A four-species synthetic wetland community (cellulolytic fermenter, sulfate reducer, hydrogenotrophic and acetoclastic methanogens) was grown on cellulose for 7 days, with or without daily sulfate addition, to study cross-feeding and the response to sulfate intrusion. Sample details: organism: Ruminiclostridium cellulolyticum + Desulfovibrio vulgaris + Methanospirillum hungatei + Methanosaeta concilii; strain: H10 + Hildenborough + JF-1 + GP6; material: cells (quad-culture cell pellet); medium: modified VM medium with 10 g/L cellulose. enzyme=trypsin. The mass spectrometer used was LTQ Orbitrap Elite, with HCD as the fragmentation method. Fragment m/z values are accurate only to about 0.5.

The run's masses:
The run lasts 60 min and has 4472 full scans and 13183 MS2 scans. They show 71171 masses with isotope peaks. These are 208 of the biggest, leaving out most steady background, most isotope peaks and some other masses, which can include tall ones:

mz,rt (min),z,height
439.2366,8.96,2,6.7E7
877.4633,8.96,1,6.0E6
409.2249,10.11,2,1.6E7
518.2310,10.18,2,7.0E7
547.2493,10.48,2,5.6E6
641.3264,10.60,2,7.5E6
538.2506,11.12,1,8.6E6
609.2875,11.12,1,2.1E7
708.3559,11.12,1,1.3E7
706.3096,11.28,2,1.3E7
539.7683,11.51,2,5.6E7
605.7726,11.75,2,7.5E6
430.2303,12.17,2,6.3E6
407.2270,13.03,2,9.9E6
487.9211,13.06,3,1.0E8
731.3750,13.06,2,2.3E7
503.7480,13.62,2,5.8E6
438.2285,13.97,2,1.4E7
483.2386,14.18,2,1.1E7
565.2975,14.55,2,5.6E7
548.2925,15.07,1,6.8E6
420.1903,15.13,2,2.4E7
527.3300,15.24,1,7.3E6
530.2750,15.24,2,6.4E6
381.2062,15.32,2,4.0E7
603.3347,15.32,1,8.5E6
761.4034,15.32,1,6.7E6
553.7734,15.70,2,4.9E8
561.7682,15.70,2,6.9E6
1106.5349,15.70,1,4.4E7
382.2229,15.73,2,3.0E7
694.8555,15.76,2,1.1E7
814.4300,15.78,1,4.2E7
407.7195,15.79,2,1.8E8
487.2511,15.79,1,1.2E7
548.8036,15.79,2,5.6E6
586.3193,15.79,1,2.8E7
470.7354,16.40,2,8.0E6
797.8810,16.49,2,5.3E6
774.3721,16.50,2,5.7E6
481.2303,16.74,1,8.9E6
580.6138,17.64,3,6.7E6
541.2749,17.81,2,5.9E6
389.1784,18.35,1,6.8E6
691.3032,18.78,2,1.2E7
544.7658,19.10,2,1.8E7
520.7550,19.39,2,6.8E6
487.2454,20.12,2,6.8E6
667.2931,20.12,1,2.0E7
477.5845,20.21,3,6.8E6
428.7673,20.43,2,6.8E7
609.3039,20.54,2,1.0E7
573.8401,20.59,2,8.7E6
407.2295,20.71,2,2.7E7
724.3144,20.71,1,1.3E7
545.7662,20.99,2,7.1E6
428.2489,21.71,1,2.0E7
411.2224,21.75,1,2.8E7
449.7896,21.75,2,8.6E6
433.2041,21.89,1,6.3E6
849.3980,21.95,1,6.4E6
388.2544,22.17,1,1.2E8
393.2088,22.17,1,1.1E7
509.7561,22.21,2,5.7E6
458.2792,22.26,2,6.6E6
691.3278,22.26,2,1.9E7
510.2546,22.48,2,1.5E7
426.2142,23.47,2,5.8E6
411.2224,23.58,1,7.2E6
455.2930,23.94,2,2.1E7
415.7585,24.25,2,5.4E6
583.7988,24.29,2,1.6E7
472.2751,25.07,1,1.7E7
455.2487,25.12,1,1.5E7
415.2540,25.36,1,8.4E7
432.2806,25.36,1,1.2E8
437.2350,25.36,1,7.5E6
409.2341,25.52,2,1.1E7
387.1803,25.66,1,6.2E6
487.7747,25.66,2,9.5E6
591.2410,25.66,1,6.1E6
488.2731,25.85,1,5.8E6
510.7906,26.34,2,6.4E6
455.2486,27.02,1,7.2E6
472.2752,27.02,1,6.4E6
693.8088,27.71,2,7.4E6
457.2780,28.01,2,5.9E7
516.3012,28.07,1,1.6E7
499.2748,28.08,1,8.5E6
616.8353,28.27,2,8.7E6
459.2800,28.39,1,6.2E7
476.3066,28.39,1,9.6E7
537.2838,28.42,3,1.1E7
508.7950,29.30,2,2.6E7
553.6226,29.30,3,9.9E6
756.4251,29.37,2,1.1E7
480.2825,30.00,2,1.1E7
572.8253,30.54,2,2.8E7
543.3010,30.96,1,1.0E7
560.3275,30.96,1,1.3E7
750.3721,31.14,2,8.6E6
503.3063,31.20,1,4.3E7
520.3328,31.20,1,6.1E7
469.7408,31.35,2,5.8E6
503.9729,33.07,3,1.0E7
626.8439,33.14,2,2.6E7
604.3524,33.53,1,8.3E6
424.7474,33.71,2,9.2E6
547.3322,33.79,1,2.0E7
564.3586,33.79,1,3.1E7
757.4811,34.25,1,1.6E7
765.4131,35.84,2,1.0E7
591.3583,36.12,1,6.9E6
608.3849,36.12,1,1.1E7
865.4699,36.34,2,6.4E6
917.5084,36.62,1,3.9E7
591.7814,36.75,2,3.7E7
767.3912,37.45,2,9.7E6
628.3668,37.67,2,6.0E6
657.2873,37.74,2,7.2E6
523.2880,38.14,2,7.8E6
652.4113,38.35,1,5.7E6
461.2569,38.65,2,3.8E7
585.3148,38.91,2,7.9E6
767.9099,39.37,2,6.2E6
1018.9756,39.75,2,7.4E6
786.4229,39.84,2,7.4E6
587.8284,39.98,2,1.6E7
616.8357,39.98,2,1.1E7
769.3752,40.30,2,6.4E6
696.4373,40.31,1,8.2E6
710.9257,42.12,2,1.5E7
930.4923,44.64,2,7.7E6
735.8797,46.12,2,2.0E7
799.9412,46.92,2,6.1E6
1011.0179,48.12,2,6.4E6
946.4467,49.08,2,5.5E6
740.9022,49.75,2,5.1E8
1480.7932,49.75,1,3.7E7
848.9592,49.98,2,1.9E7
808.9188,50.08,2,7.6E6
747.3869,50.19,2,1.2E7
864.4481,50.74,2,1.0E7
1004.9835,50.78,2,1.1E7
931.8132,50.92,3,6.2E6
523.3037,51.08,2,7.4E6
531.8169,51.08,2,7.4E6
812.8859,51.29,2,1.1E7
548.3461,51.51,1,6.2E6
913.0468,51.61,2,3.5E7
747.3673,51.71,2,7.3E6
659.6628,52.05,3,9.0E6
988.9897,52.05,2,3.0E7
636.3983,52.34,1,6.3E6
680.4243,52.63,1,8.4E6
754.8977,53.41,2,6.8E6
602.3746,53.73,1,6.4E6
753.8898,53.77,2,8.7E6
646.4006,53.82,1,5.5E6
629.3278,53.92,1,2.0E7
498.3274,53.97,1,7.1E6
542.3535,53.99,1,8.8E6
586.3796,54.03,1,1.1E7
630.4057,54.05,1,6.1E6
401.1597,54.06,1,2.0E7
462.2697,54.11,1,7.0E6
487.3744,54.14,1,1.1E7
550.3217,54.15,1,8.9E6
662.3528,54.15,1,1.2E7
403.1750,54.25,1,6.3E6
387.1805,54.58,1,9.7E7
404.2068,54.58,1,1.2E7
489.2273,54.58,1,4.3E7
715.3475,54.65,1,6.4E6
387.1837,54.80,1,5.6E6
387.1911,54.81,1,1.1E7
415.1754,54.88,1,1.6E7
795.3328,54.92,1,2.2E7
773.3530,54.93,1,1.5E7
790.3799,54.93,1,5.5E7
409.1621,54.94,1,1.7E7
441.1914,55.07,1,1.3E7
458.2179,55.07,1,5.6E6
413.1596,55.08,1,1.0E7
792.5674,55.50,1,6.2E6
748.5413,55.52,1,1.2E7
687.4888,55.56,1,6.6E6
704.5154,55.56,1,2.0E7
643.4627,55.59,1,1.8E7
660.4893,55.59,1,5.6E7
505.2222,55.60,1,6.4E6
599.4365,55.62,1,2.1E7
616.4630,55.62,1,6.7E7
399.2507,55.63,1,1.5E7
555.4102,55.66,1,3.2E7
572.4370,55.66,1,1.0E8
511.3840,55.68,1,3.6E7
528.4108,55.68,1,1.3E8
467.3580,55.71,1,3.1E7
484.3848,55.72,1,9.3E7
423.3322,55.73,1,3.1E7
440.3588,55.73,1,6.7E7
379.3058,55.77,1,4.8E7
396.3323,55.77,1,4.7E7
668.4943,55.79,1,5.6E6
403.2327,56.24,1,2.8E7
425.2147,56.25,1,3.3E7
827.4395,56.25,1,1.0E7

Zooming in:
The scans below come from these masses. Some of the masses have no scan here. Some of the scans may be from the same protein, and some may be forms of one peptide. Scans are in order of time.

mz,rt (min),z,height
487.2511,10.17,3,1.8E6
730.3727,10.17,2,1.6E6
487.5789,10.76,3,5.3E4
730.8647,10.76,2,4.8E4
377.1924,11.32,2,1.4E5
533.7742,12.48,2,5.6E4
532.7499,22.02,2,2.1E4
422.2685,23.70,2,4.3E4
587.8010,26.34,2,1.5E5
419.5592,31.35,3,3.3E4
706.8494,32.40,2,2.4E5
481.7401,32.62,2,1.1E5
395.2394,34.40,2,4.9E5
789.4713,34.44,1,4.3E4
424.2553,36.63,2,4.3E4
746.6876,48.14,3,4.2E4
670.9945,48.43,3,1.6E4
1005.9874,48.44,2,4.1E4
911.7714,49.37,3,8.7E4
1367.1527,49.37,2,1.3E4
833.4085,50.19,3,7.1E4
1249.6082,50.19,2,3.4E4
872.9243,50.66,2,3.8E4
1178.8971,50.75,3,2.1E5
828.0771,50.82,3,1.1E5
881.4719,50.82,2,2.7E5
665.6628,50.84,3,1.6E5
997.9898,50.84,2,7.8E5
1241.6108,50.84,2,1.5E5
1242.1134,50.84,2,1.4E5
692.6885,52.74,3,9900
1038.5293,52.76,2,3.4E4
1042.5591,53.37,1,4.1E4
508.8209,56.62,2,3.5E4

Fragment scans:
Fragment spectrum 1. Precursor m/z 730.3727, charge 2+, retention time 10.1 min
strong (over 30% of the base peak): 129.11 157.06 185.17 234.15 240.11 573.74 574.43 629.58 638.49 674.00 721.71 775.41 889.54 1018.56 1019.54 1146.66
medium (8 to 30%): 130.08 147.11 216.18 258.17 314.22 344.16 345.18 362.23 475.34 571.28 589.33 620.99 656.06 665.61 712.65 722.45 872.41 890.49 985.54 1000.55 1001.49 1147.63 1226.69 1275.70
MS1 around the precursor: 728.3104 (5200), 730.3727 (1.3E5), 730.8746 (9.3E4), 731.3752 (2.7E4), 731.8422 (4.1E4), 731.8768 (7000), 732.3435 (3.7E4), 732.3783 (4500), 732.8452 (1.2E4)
Peak assignments: 147.11 (y1 +K); 234.15 (y2 +S); 362.23 (y3 +Q); 475.34 (y4 +L); 589.33 (y5 +N); 775.41 (y7 +GE); 889.54 (y8 +N); 1018.56 (y9 +E); 1146.66 (y10 +K); 573.74 (y10++); 1275.70 (y11 +E); 638.49 (y11++); 674.00 (y12++ +A); 185.17 (b2 +IA); 314.22 (b3 +E); 571.28 (b5 +KE); 985.54 (b9); 1226.69 (b11 +LQ); 129.11 (y1-H2O); 216.18 (y2-H2O); 344.16 (y3-H2O); 345.18 (y3-NH3); 872.41 (y8-NH3); 1000.55 (y9-H2O); 1001.49 (y9-NH3); 157.06 (a2); 721.71 (precursor-H2O++); 890.49 (y8 isotope); 1019.54 (y9 isotope); 1147.63 (y10 isotope)
Candidate: IAEKENGENLQSK (confidence 0.99)

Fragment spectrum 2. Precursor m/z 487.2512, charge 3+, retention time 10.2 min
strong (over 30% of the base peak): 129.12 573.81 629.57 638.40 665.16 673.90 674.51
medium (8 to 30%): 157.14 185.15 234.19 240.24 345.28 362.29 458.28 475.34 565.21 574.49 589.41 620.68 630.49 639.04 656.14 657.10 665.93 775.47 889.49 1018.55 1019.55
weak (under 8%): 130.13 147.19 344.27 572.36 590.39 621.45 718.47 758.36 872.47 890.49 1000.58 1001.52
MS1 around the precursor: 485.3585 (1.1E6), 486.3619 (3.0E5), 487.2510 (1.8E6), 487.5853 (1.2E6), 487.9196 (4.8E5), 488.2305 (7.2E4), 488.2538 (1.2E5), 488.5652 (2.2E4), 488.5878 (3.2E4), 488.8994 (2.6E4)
Same neutral mass as scan 1, in a different charge state and at about the same time. Recurring here: scan 1's y4, y5, y7, y8, y9, y10++, y11++ and y12++.
Peak assignments: 147.19 (y1 +K); 234.19 (y2 +S); 362.29 (y3 +Q); 475.34 (y4 +L); 589.41 (y5 +N); 718.47 (y6 +E); 775.47 (y7 +G); 889.49 (y8 +N); 1018.55 (y9 +E); 573.81 (y10++ +K); 638.40 (y11++ +E); 673.90 (y12++ +A); 185.15 (b2 +IA); 129.12 (y1-H2O); 344.27 (y3-H2O); 345.28 (y3-NH3); 458.28 (y4-NH3); 572.36 (y5-NH3); 758.36 (y7-NH3); 872.47 (y8-NH3); 1000.58 (y9-H2O); 1001.52 (y9-NH3); 629.57 (y11-H2O++); 157.14 (a2); 590.39 (y5 isotope); 890.49 (y8 isotope); 1019.55 (y9 isotope)
Candidate: IAEKENGENLQSK (confidence 0.99)

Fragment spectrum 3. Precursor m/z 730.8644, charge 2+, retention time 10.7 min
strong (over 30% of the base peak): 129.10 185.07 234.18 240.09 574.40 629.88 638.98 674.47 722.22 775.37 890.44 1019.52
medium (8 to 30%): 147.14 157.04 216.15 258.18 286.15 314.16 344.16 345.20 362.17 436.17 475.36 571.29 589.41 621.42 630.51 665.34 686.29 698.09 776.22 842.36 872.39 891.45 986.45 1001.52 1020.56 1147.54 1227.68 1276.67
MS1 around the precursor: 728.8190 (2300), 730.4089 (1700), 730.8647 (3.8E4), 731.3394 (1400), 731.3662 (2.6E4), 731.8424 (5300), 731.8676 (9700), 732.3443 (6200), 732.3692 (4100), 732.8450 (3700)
Relative to scan 2, the neutral mass is about 0.98 Da heavier. The peaks in common include that scan's b2, y1, y2, y3, y4, y5 and y7.
Peak assignments: 147.14 (y1 +K); 234.18 (y2 +S); 362.17 (y3 +Q); 475.36 (y4 +L); 589.41 (y5 +N); 775.37 (y7 +GE); 890.44 (y8 +N(deam)); 1019.52 (y9 +E); 1147.54 (y10 +K); 574.40 (y10++); 1276.67 (y11 +E); 638.98 (y11++); 674.47 (y12++ +A); 185.07 (b2 +IA); 314.16 (b3 +E); 571.29 (b5 +KE); 686.29 (b6 +N(deam)); 872.39 (b8 +GE); 986.45 (b9 +N); 1227.68 (b11 +LQ); 129.10 (y1-H2O); 216.15 (y2-H2O); 344.16 (y3-H2O); 1001.52 (y9-H2O); 629.88 (y11-H2O++); 665.34 (y12-H2O++); 157.04 (a2); 286.15 (a3); 722.22 (precursor-H2O++); 776.22 (y7 isotope); 891.45 (y8 isotope); 1020.56 (y9 isotope)
Candidate: IAEKEN(deam)GENLQSK (confidence 0.95)

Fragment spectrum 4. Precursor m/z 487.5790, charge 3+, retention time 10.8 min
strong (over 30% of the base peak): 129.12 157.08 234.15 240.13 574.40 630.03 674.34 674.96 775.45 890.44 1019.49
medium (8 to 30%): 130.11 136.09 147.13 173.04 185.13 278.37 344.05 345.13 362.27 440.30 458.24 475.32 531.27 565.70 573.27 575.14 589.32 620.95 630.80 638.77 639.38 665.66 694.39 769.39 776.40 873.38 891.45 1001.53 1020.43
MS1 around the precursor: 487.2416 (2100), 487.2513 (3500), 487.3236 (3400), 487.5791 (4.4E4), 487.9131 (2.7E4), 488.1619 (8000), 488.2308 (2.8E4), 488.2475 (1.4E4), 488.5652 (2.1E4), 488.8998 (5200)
Same neutral mass as scan 3, at another charge and at about the same time. Recurring here: that scan's y4, y5, y7, y8, y9, y10++, y11++ and y12++.
Peak assignments: 147.13 (y1 +K); 234.15 (y2 +S); 362.27 (y3 +Q); 475.32 (y4 +L); 589.32 (y5 +N); 775.45 (y7 +GE); 890.44 (y8 +N(deam)); 1019.49 (y9 +E); 574.40 (y10++ +K); 638.77 (y11++ +E); 674.34 (y12++ +A); 185.13 (b2 +IA); 129.12 (y1-H2O); 345.13 (y3-NH3); 458.24 (y4-NH3); 873.38 (y8-NH3); 157.08 (a2); 776.40 (y7 isotope); 891.45 (y8 isotope); 1020.43 (y9 isotope)
Candidate: IAEKEN(deam)GENLQSK (confidence 0.85); alternatively IAEKENGEN(deam)LQSK (confidence 0.05)
Same sequence; the site is what is uncertain.

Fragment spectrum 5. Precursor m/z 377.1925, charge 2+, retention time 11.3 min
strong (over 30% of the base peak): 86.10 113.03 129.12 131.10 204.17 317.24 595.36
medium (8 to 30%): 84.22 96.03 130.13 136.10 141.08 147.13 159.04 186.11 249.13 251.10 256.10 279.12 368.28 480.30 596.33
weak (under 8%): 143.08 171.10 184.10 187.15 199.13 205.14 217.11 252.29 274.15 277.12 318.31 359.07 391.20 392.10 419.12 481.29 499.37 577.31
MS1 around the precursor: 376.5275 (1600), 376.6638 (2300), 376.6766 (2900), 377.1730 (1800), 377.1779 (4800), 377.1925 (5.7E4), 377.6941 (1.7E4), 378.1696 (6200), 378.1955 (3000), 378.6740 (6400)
Peak assignments: 147.13 (y1 +K); 204.17 (y2 +G); 480.30 (y4 +LY); 595.36 (y5 +D); 159.04 (b2 +TG); 274.15 (b3 +D); 129.12 (y1-H2O); 186.11 (y2-H2O); 577.31 (y5-H2O); 141.08 (b2-H2O); 256.10 (b3-H2O); 131.10 (a2); 368.28 (precursor-H2O++); 86.10 (imm. L/I); 136.10 (imm. Y); 481.29 (y4 isotope); 596.33 (y5 isotope)
Candidate: TGDLYGK (confidence 0.65)

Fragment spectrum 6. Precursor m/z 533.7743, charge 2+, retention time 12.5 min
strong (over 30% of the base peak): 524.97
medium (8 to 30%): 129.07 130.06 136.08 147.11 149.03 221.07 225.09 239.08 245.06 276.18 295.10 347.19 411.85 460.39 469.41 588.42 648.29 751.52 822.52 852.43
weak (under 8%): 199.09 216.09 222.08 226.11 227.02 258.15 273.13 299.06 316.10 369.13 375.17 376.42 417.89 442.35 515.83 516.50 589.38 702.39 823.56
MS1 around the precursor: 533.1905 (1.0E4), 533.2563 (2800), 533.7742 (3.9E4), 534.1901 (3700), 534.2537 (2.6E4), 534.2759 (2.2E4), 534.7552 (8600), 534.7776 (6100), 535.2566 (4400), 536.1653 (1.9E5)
Peak assignments: 147.11 (y1 +K); 276.18 (y2 +E); 347.19 (y3 +A); 460.39 (y4 +I); 588.42 (y5 +K); 751.52 (y6 +Y); 822.52 (y7 +A); 411.85 (y7++); 469.41 (y8++ +D); 245.06 (b2 +ED); 316.10 (b3 +A); 129.07 (y1-H2O); 258.15 (y2-H2O); 442.35 (y4-H2O); 227.02 (b2-H2O); 702.39 (b6-H2O); 524.97 (precursor-H2O++); 136.08 (imm. Y); 823.56 (y7 isotope)
Candidate: EDAYKIAEK (confidence 0.99)

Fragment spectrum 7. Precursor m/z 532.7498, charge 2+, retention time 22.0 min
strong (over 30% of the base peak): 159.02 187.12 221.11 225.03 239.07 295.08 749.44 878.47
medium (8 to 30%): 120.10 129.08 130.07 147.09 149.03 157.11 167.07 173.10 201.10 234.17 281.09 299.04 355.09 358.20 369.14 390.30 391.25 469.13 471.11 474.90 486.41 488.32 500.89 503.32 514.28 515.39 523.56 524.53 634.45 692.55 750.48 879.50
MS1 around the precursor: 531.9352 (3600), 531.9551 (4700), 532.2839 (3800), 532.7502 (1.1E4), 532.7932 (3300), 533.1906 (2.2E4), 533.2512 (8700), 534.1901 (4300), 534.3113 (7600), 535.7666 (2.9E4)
Peak assignments: 147.09 (y1 +K); 234.17 (y2 +S); 390.30 (y4 +GV); 503.32 (y5 +L); 634.45 (y6 +M); 749.44 (y7 +D); 878.47 (y8 +E); 187.12 (b2 +DA); 129.08 (y1-H2O); 159.02 (a2); 750.48 (y7 isotope); 879.50 (y8 isotope)
Candidate: DAEDMLGVSK (confidence 0.99)

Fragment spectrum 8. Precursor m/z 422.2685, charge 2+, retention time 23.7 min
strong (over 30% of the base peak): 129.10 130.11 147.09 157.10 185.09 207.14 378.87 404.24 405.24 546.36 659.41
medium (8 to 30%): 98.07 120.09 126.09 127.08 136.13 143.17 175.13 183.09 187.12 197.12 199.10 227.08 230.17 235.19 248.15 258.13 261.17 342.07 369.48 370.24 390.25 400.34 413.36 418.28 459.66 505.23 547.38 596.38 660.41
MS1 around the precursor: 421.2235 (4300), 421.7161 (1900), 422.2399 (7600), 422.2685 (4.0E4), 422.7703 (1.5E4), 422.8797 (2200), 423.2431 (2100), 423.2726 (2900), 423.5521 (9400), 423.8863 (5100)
Peak assignments: 147.09 (y1 +K); 248.15 (y2 +T); 418.28 (y4 +GL); 546.36 (y5 +K); 659.41 (y6 +I); 378.87 (y7++ +P); 185.09 (b2 +SP); 596.38 (b6); 129.10 (y1-H2O); 230.17 (y2-H2O); 157.10 (a2); 413.36 (precursor-H2O++); 547.38 (y5 isotope); 660.41 (y6 isotope)
Candidate: SPIKGLTK (confidence 0.99)

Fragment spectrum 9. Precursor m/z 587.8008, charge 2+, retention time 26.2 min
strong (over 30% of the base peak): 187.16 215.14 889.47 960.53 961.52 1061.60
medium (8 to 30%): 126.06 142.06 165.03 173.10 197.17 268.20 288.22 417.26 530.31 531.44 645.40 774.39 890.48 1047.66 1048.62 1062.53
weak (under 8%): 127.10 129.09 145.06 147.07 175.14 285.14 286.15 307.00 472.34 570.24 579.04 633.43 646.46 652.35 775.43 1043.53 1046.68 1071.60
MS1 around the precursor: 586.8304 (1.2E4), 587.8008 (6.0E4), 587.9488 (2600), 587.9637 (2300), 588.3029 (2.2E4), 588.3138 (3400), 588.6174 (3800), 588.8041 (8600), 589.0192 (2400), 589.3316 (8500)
Peak assignments: 175.14 (y1 +R); 288.22 (y2 +L); 417.26 (y3 +E); 645.40 (y5 +DI); 774.39 (y6 +E); 889.47 (y7 +D); 960.53 (y8 +A); 1061.60 (y9 +T); 215.14 (b2 +IT); 286.15 (b3 +A); 1043.53 (y9-H2O); 197.17 (b2-H2O); 268.20 (b3-H2O); 187.16 (a2); 530.31 (b5 or y4); 579.04 (precursor-H2O++); 646.46 (y5 isotope); 775.43 (y6 isotope); 890.48 (y7 isotope); 961.52 (y8 isotope); 1062.53 (y9 isotope)
Candidate: ITADEDIELR (confidence 0.99)

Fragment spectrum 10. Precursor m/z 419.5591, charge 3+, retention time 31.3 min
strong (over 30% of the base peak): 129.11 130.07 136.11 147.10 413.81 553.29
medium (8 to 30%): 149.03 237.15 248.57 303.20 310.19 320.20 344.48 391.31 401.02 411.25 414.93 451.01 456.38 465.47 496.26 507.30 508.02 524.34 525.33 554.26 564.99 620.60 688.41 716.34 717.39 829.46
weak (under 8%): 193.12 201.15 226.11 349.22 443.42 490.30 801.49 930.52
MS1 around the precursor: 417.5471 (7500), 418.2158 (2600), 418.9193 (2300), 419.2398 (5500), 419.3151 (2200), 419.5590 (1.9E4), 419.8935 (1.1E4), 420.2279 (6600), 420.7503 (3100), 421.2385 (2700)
Peak assignments: 147.10 (y1 +K); 310.19 (y2 +Y); 411.25 (y3 +T); 524.34 (y4 +L); 344.48 (y5++ +Y); 451.01 (y7++ +RG); 564.99 (y9++ +DL); 129.11 (y1-H2O); 226.11 (b2-H2O); 496.26 (b4-NH3); 930.52 (b8-NH3); 465.47 (b8-H2O++); 507.30 (y8++ or y4-NH3); 413.81 (precursor-H2O+++); 136.11 (imm. Y)
Candidate: QDLRGYLTYK (confidence 0.99)

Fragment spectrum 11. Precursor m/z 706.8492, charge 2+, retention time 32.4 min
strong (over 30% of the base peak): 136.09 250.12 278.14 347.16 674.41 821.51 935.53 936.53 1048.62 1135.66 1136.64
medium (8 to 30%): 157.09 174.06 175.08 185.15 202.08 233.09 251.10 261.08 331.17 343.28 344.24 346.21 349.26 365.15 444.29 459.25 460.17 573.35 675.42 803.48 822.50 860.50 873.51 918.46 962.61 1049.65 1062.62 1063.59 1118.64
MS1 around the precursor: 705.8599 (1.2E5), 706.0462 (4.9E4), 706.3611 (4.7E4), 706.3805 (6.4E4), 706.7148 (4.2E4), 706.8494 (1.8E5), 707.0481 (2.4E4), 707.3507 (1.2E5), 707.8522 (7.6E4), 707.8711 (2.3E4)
Peak assignments: 175.08 (y1 +R); 459.25 (y4 +ANV); 573.35 (y5 +N); 674.41 (y6 +T); 821.51 (y7 +F); 935.53 (y8 +N); 1048.62 (y9 +L); 1135.66 (y10 +S); 278.14 (b2 +NY); 365.15 (b3 +S); 157.09 (y1-H2O); 803.48 (y7-H2O); 918.46 (y8-NH3); 1118.64 (y10-NH3); 261.08 (b2-NH3); 347.16 (b3-H2O); 250.12 (a2); 136.09 (imm. Y); 675.42 (y6 isotope); 822.50 (y7 isotope); 936.53 (y8 isotope); 1049.65 (y9 isotope); 1136.64 (y10 isotope)
Candidate: NYSLNFTNANVR (confidence 0.99)

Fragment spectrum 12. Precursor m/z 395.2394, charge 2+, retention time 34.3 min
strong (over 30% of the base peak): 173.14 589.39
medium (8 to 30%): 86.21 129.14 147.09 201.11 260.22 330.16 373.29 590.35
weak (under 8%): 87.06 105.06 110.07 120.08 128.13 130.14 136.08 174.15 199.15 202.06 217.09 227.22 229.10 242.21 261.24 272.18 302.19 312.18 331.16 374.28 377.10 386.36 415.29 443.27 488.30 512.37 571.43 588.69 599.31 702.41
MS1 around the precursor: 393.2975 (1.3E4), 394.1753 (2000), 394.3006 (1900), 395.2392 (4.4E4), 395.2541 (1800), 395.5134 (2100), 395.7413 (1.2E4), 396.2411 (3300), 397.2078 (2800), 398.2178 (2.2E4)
Peak assignments: 147.09 (y1 +K); 260.22 (y2 +L); 373.29 (y3 +L); 488.30 (y4 +D); 589.39 (y5 +T); 201.11 (b2 +SI); 129.14 (y1-H2O); 242.21 (y2-H2O); 173.14 (a2); 86.21 (imm. L/I); 374.28 (y3 isotope); 590.35 (y5 isotope)
Candidate: SITDLLK (confidence 0.95)

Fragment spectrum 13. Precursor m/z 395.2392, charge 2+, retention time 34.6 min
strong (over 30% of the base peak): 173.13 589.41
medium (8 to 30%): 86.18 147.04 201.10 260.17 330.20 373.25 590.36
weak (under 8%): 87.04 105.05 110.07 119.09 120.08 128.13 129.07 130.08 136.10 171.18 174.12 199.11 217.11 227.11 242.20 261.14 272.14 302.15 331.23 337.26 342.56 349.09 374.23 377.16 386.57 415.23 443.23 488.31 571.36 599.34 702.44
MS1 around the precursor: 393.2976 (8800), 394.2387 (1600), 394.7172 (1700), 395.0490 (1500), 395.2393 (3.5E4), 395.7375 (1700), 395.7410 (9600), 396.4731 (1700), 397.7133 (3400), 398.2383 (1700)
Same precursor as scan 12 and at about the same time. Recurring here: that scan's b2, y1, y2, y3, y4 and y5.
Peak assignments: 147.04 (y1 +K); 260.17 (y2 +L); 373.25 (y3 +L); 488.31 (y4 +D); 589.41 (y5 +T); 702.44 (y6 +I); 201.10 (b2 +SI); 302.15 (b3 +T); 129.07 (y1-H2O); 571.36 (y5-H2O); 173.13 (a2); 86.18 (imm. L/I); 374.23 (y3 isotope); 590.36 (y5 isotope)
Candidate: SITDLLK (confidence 0.95)

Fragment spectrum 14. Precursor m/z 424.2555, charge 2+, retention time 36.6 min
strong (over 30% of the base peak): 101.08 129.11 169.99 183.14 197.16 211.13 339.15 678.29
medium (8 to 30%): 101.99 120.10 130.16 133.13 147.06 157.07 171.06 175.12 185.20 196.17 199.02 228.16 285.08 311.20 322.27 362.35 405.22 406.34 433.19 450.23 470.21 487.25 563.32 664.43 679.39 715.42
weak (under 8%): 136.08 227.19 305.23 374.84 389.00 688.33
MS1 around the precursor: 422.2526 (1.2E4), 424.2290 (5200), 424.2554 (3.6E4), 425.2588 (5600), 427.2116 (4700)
Peak assignments: -
Candidate: unknown

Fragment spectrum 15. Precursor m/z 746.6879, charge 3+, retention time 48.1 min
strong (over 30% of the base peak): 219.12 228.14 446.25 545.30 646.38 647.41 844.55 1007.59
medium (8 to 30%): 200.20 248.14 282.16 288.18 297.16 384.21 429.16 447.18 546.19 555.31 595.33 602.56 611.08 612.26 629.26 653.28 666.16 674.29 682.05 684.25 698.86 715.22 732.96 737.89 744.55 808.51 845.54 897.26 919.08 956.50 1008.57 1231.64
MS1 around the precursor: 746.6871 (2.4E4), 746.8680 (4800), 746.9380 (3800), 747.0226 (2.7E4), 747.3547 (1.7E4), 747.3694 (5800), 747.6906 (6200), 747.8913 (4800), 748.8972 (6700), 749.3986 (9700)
Peak assignments: -
Candidate: no reliable match

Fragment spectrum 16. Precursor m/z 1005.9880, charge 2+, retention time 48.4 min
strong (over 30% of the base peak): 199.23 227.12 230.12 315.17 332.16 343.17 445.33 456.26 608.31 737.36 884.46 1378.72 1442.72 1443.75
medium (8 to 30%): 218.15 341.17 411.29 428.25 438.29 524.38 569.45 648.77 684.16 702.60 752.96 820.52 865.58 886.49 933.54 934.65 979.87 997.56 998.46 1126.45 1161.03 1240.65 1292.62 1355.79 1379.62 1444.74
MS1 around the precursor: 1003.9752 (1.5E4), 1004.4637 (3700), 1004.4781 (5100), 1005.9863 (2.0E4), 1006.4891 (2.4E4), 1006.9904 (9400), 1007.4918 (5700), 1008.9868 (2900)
Peak assignments: 218.15 (y2 +AK); 332.16 (y3 +N); 445.33 (y4 +L); 608.31 (y5 +Y); 737.36 (y6 +E); 884.46 (y7 +M(ox)); 997.56 (y8 +I); 1126.45 (y9 +E); 1240.65 (y10 +N); 1355.79 (y11 +D); 1442.72 (y12 +S); 227.12 (b2 +II); 341.17 (b3 +N); 456.26 (b4 +D); 569.45 (b5 +L); 315.17 (y3-NH3); 438.29 (b4-H2O); 199.23 (a2); 428.25 (a4 or y4-NH3); 998.46 (y8 isotope); 1443.75 (y12 isotope)
Candidate: IINDLSDNEIM(ox)EYLNAK (confidence 0.99)

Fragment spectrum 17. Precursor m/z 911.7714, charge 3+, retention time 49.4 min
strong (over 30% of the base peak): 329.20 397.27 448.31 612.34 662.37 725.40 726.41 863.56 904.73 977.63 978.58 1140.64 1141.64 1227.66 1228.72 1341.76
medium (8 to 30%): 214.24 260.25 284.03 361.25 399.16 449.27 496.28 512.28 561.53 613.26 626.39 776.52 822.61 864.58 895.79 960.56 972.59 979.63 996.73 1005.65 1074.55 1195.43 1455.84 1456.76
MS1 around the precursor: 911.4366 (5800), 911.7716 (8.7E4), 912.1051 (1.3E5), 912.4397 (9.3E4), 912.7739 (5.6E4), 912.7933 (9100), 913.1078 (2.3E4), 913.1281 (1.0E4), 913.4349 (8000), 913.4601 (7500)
Peak assignments: 260.25 (y2 +LK); 361.25 (y3 +T); 448.31 (y4 +S); 561.53 (y5 +I); 662.37 (y6 +T); 776.52 (y7 +N); 863.56 (y8 +S); 977.63 (y9 +N); 1140.64 (y10 +Y); 1227.66 (y11 +S); 1341.76 (y12 +N); 1455.84 (y13 +N); 214.24 (b2 +VN); 329.20 (b3 +D); 612.34 (b6 +PDA); 725.40 (b7 +I); 1074.55 (b10 +TTF); 960.56 (y9-NH3); 449.27 (y4 isotope); 613.26 (b6 isotope); 726.41 (b7 isotope); 864.58 (y8 isotope); 978.58 (y9 isotope); 1141.64 (y10 isotope); 1228.72 (y11 isotope); 1456.76 (y13 isotope)
Candidate: VNDPDAITTFGFNNSYNSNTISTLK (confidence 0.99)

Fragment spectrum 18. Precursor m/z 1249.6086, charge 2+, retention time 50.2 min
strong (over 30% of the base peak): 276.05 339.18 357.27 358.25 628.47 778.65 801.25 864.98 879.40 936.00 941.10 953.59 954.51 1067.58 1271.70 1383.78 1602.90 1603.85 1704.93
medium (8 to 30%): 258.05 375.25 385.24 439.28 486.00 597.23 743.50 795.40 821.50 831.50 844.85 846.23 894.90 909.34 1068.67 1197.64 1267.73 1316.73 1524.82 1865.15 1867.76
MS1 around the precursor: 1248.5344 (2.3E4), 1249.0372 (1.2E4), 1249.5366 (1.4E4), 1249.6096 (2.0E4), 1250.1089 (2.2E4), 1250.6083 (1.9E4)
Peak assignments: 628.47 (y6); 743.50 (y7 +D); 953.59 (y9 +PI); 1067.58 (y10 +N); 1267.73 (y12 +SL); 1602.90 (y15 +GYD); 258.05 (b2 +EQ); 795.40 (b6); 339.18 (b3-H2O); 879.40 (b7-NH3); 357.27 (y3 or b3); 1068.67 (y10 isotope); 1603.85 (y15 isotope)
Candidate: EQVM(ox)QYTGYDSLNPIDSLAPIK (confidence 0.90)

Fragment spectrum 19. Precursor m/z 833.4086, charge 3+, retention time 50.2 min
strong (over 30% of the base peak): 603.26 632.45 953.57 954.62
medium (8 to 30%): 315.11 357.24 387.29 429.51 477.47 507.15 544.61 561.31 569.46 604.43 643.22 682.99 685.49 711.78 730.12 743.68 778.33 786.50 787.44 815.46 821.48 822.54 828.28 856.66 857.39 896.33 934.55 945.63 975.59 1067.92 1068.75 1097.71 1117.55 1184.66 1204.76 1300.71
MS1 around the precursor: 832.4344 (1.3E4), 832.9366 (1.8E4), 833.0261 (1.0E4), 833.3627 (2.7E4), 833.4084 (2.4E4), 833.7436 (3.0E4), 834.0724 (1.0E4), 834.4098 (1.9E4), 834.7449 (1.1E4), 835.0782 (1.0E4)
Peak assignments: 315.11 (y6++); 743.68 (y7 +D); 856.66 (y8 +I); 1067.92 (y10 +NP); 632.45 (b5); 896.33 (b7 +YT); 682.99 (y13-H2O++); 778.33 (b6-NH3); 1300.71 (b11-H2O); 357.24 (b3 or y3); 477.47 (y9++ or b8++); 953.57 (y9 or b8)
Candidate: EQVM(ox)QYTGYDSLNPIDSLAPIK (confidence 0.90)

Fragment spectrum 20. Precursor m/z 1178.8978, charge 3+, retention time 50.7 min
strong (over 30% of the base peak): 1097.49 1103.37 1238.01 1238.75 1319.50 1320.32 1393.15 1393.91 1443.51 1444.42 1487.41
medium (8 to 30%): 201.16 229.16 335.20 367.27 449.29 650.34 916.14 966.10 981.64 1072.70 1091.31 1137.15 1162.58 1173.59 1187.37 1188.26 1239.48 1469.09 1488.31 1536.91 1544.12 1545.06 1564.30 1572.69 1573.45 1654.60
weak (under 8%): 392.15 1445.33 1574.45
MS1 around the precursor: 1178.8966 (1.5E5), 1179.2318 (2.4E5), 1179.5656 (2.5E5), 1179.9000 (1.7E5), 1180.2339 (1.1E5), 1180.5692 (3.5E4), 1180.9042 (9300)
Peak assignments: 367.27 (y3 +GYK); 981.64 (y9); 916.14 (y17++); 1187.37 (y22++); 1238.01 (y23++ +T); 1319.50 (y24++ +Y); 1393.15 (y25++ +F); 1443.51 (y26++ +T); 1544.12 (y28++ +NS); 1572.69 (y29++ +G); 229.16 (b2 +DI); 392.15 (b3 +Y); 449.29 (b4 +G); 650.34 (b6 +NS); 1162.58 (b10); 1091.31 (b20++); 1239.48 (y11-NH3); 201.16 (a2)
Candidate: DIYGNSTFYTTENVVSTTTSPFKEEVTGVGYK (confidence 0.90)

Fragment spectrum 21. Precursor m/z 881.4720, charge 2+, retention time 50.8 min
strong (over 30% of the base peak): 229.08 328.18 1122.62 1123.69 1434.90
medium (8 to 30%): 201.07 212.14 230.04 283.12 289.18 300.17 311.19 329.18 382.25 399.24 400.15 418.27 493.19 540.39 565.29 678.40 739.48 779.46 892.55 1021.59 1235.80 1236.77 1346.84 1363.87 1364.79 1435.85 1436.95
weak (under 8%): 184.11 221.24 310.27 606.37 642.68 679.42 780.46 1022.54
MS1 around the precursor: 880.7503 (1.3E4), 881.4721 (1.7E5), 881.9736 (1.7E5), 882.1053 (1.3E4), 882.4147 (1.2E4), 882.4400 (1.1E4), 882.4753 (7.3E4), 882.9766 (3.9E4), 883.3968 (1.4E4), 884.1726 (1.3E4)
Peak assignments: 289.18 (y3 +AAK); 418.27 (y4 +E); 565.29 (y5 +F); 678.40 (y6 +I); 779.46 (y7 +T); 892.55 (y8 +L); 1021.59 (y9 +E); 1122.62 (y10 +T); 1235.80 (y11 +I); 1363.87 (y12 +Q); 1434.90 (y13 +A); 229.08 (b2 +NN); 328.18 (b3 +V); 399.24 (b4 +A); 1346.84 (y12-NH3); 212.14 (b2-NH3); 310.27 (b3-H2O); 311.19 (b3-NH3); 382.25 (b4-NH3); 300.17 (a3); 201.07 (a2 or y2-NH3); 1022.54 (y9 isotope); 1123.69 (y10 isotope); 1236.77 (y11 isotope); 1364.79 (y12 isotope); 1435.85 (y13 isotope)
Candidate: NNVAQITELTIFEAAK (confidence 0.99)

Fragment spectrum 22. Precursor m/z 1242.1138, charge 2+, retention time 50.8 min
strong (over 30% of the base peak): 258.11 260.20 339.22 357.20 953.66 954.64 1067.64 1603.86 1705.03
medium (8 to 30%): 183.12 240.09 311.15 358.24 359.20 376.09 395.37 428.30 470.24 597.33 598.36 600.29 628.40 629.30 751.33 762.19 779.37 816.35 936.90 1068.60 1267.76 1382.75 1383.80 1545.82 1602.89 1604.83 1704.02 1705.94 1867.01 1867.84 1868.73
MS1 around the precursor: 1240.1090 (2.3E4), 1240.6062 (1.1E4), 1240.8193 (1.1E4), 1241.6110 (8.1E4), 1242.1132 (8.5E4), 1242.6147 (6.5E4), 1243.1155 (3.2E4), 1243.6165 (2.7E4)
Peak assignments: 260.20 (y2 +IK); 428.30 (y4 +AP); 628.40 (y6 +SL); 953.66 (y9 +PID); 1067.64 (y10 +N); 1267.76 (y12 +SL); 1382.75 (y13 +D); 1545.82 (y14 +Y); 1602.89 (y15 +G); 1704.02 (y16 +T); 1867.01 (y17 +Y); 258.11 (b2 +EQ); 779.37 (b6); 240.09 (b2-H2O); 470.24 (b4-H2O); 762.19 (b6-NH3); 751.33 (a6); 339.22 (b3-H2O or y3-H2O); 357.20 (b3 or y3); 954.64 (y9 isotope); 1068.60 (y10 isotope); 1867.84 (y17 isotope)
Candidate: EQVMQYTGYDSLNPIDSLAPIK as its M+1 isotope (confidence 0.99)

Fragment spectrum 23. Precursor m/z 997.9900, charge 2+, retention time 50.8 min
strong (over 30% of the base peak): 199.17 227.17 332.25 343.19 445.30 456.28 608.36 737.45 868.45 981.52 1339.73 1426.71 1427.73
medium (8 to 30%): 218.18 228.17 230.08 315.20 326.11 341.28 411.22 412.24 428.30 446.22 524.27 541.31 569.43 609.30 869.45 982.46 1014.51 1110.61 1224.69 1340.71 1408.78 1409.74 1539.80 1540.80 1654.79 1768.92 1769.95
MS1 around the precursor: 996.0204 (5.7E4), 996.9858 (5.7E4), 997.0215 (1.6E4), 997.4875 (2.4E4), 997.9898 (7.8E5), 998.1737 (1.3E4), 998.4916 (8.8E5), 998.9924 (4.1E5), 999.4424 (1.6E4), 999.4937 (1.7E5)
Compared with scan 16, this peptide measures about 16.00 Da lighter. Recurring here: that scan's b3, b4, b5, y2, y3, y4, y5 and y6. Moved by the same mass: scan 16's y7 to 868.45, y8 to 981.52, y9 to 1110.61, y10 to 1224.69, y11 to 1339.73.
Peak assignments: 218.18 (y2 +AK); 332.25 (y3 +N); 445.30 (y4 +L); 608.36 (y5 +Y); 737.45 (y6 +E); 868.45 (y7 +M); 981.52 (y8 +I); 1110.61 (y9 +E); 1224.69 (y10 +N); 1339.73 (y11 +D); 1426.71 (y12 +S); 1539.80 (y13 +L); 1654.79 (y14 +D); 1768.92 (y15 +N); 227.17 (b2 +II); 341.28 (b3 +N); 456.28 (b4 +D); 569.43 (b5 +L); 1014.51 (b9); 315.20 (y3-NH3); 1408.78 (y12-H2O); 199.17 (a2); 541.31 (a5); 428.30 (a4 or y4-NH3); 446.22 (y4 isotope); 609.30 (y5 isotope); 869.45 (y7 isotope); 982.46 (y8 isotope); 1340.71 (y11 isotope); 1409.74 (y12-H2O isotope); 1427.73 (y12 isotope); 1540.80 (y13 isotope); 1769.95 (y15 isotope)
Candidate: IINDLSDNEIMEYLNAK (confidence 0.99)

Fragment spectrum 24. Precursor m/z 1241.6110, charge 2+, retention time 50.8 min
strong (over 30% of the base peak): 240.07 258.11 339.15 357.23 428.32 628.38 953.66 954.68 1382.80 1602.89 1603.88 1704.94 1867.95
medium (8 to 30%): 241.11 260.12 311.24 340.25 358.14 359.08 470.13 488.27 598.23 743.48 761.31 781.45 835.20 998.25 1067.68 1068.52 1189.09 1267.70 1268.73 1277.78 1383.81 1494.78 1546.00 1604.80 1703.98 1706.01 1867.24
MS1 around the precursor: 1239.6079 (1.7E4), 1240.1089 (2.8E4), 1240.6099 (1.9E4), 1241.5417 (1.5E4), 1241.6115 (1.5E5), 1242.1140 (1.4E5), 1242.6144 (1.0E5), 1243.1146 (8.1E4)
Relative to scan 18, this peptide measures about 16.00 Da lighter. The peaks in common include that scan's b2, y6, y7, y9, y10, y12 and y15.
Peak assignments: 260.12 (y2 +IK); 428.32 (y4 +AP); 628.38 (y6 +SL); 743.48 (y7 +D); 953.66 (y9 +PI); 1067.68 (y10 +N); 1267.70 (y12 +SL); 1382.80 (y13 +D); 1546.00 (y14 +Y); 1602.89 (y15 +G); 1703.98 (y16 +T); 998.25 (y18++ +QY); 258.11 (b2 +EQ); 488.27 (b4 +VM); 240.07 (b2-H2O); 470.13 (b4-H2O); 598.23 (b5-H2O); 761.31 (b6-H2O); 339.15 (b3-H2O or y3-H2O); 357.23 (b3 or y3); 954.68 (y9 isotope); 1068.52 (y10 isotope); 1268.73 (y12 isotope); 1383.81 (y13 isotope); 1603.88 (y15 isotope)
Candidate: EQVMQYTGYDSLNPIDSLAPIK (confidence 0.99)

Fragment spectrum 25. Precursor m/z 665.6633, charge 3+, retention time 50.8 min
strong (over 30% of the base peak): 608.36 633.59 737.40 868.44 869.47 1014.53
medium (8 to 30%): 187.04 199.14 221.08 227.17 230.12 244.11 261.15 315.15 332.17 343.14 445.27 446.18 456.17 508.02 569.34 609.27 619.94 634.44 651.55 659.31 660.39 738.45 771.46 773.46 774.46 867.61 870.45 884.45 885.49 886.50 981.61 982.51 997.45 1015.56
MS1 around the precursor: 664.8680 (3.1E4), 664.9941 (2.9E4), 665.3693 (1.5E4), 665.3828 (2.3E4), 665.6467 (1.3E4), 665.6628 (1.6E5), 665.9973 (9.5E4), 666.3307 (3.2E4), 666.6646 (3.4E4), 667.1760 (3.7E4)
Same neutral mass as scan 23, at another charge and at about the same time. Shared peaks include that scan's b5, b9, y3, y4, y5, y6, y7 and y8.
Peak assignments: 332.17 (y3 +NAK); 445.27 (y4 +L); 608.36 (y5 +Y); 737.40 (y6 +E); 868.44 (y7 +M); 981.61 (y8 +I); 227.17 (b2 +II); 456.17 (b4 +ND); 569.34 (b5 +L); 771.46 (b7 +SD); 885.49 (b8 +N); 1014.53 (b9 +E); 508.02 (b9++); 315.15 (y3-NH3); 997.45 (b9-NH3); 199.14 (a2); 738.45 (y6 isotope); 869.47 (y7 isotope); 1015.56 (b9 isotope)
Candidate: IINDLSDNEIMEYLNAK (confidence 0.99)

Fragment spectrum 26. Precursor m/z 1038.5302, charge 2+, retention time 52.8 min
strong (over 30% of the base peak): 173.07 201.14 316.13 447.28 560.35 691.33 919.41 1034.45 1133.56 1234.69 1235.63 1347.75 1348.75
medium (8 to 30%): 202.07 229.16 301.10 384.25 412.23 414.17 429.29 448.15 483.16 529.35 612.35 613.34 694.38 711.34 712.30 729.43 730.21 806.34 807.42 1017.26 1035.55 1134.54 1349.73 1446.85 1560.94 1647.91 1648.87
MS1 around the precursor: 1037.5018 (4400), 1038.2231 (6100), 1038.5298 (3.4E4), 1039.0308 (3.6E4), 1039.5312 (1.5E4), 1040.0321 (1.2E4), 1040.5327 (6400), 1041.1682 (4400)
Peak assignments: 447.28 (y4); 560.35 (y5 +L); 691.33 (y6 +M); 806.34 (y7 +D); 919.41 (y8 +L); 1034.45 (y9 +D); 1133.56 (y10 +V); 1234.69 (y11 +T); 1347.75 (y12 +L); 1446.85 (y13 +V); 1560.94 (y14 +N); 1647.91 (y15 +S); 201.14 (b2 +TV); 316.13 (b3 +D); 429.29 (b4 +I); 729.43 (b7 +SNV); 412.23 (b4-NH3); 612.35 (b6-H2O); 711.34 (b7-H2O); 712.30 (b7-NH3); 173.07 (a2); 448.15 (y4 isotope); 1035.55 (y9 isotope); 1134.54 (y10 isotope); 1235.63 (y11 isotope); 1348.75 (y12 isotope); 1648.87 (y15 isotope)
Candidate: TVDISNVLTVDLDMLGQDK (confidence 0.99)

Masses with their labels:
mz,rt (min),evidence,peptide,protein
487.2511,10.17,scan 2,IAEKENGENLQSK,Uncharacterized protein (B8I4L7)
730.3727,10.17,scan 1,IAEKENGENLQSK,Uncharacterized protein (B8I4L7)
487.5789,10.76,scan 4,IAEKEN(deam)GENLQSK (site uncertain),Uncharacterized protein (B8I4L7)
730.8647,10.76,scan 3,IAEKEN(deam)GENLQSK,Uncharacterized protein (B8I4L7)
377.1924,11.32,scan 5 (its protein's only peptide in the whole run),TGDLYGK (uncertain),"YD repeat protein (B8I462), if the peptide is right (rests on one peptide)"
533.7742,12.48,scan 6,EDAYKIAEK,Uncharacterized protein (B8I4L7)
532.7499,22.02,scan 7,DAEDMLGVSK,"Efflux transporter, RND family, MFP subunit (B8I6F8)"
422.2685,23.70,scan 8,SPIKGLTK,Chitinase II (B8I887)
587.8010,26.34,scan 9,ITADEDIELR,ROK family protein (B8I7S2)
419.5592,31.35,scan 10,QDLRGYLTYK,Uncharacterized protein (B8I4L7)
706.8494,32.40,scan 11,NYSLNFTNANVR,ROK family protein (B8I7S2)
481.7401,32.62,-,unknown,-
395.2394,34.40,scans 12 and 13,SITDLLK,Chitinase II (B8I887)
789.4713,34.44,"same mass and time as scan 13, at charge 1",SITDLLK,Chitinase II (B8I887)
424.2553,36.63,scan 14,unknown,-
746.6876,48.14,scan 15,unknown,-
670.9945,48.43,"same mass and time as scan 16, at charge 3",IINDLSDNEIM(ox)EYLNAK,Uncharacterized protein (B8I4L7)
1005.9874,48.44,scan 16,IINDLSDNEIM(ox)EYLNAK,Uncharacterized protein (B8I4L7)
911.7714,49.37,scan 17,VNDPDAITTFGFNNSYNSNTISTLK,Uncharacterized protein (B8I4L7)
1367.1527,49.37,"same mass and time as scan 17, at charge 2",VNDPDAITTFGFNNSYNSNTISTLK,Uncharacterized protein (B8I4L7)
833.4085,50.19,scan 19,EQVM(ox)QYTGYDSLNPIDSLAPIK,Chitinase II (B8I887)
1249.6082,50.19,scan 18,EQVM(ox)QYTGYDSLNPIDSLAPIK,Chitinase II (B8I887)
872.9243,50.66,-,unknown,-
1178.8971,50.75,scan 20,DIYGNSTFYTTENVVSTTTSPFKEEVTGVGYK,Uncharacterized protein (B8I4L7)
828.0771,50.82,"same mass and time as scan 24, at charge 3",EQVMQYTGYDSLNPIDSLAPIK,Chitinase II (B8I887)
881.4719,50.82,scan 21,NNVAQITELTIFEAAK,ROK family protein (B8I7S2)
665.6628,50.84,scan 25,IINDLSDNEIMEYLNAK,Uncharacterized protein (B8I4L7)
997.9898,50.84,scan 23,IINDLSDNEIMEYLNAK,Uncharacterized protein (B8I4L7)
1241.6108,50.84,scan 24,EQVMQYTGYDSLNPIDSLAPIK,Chitinase II (B8I887)
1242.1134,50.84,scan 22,EQVMQYTGYDSLNPIDSLAPIK as its M+1 isotope,Chitinase II (B8I887)
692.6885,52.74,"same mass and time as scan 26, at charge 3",TVDISNVLTVDLDMLGQDK,"Efflux transporter, RND family, MFP subunit (B8I6F8)"
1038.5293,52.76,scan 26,TVDISNVLTVDLDMLGQDK,"Efflux transporter, RND family, MFP subunit (B8I6F8)"
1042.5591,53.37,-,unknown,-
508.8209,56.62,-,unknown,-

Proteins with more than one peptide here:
- Scans 1, 2, 3, 4, 6, 10, 16, 17, 20, 23 and 25: 6 peptides of Uncharacterized protein (Ccel_0183, B8I4L7). These scans cover residues 51-67, 104-121, 128-152, 212-243 and 264-273 of its 334 residues.
- Scans 7 and 26: 2 peptides of Efflux transporter, RND family, MFP subunit (Ccel_0468, B8I6F8). These scans cover residues 183-192 and 365-383 of its 445 residues.
- Scans 8, 12, 13, 18, 19, 22 and 24: 3 peptides of Chitinase II (Ccel_2893, B8I887). These scans cover residues 136-142, 231-252 and 507-514 of its 587 residues.
- Scans 9, 11 and 21: 3 peptides of ROK family protein (Ccel_0700, B8I7S2). These scans cover residues 53-62, 85-96 and 213-228 of its 325 residues.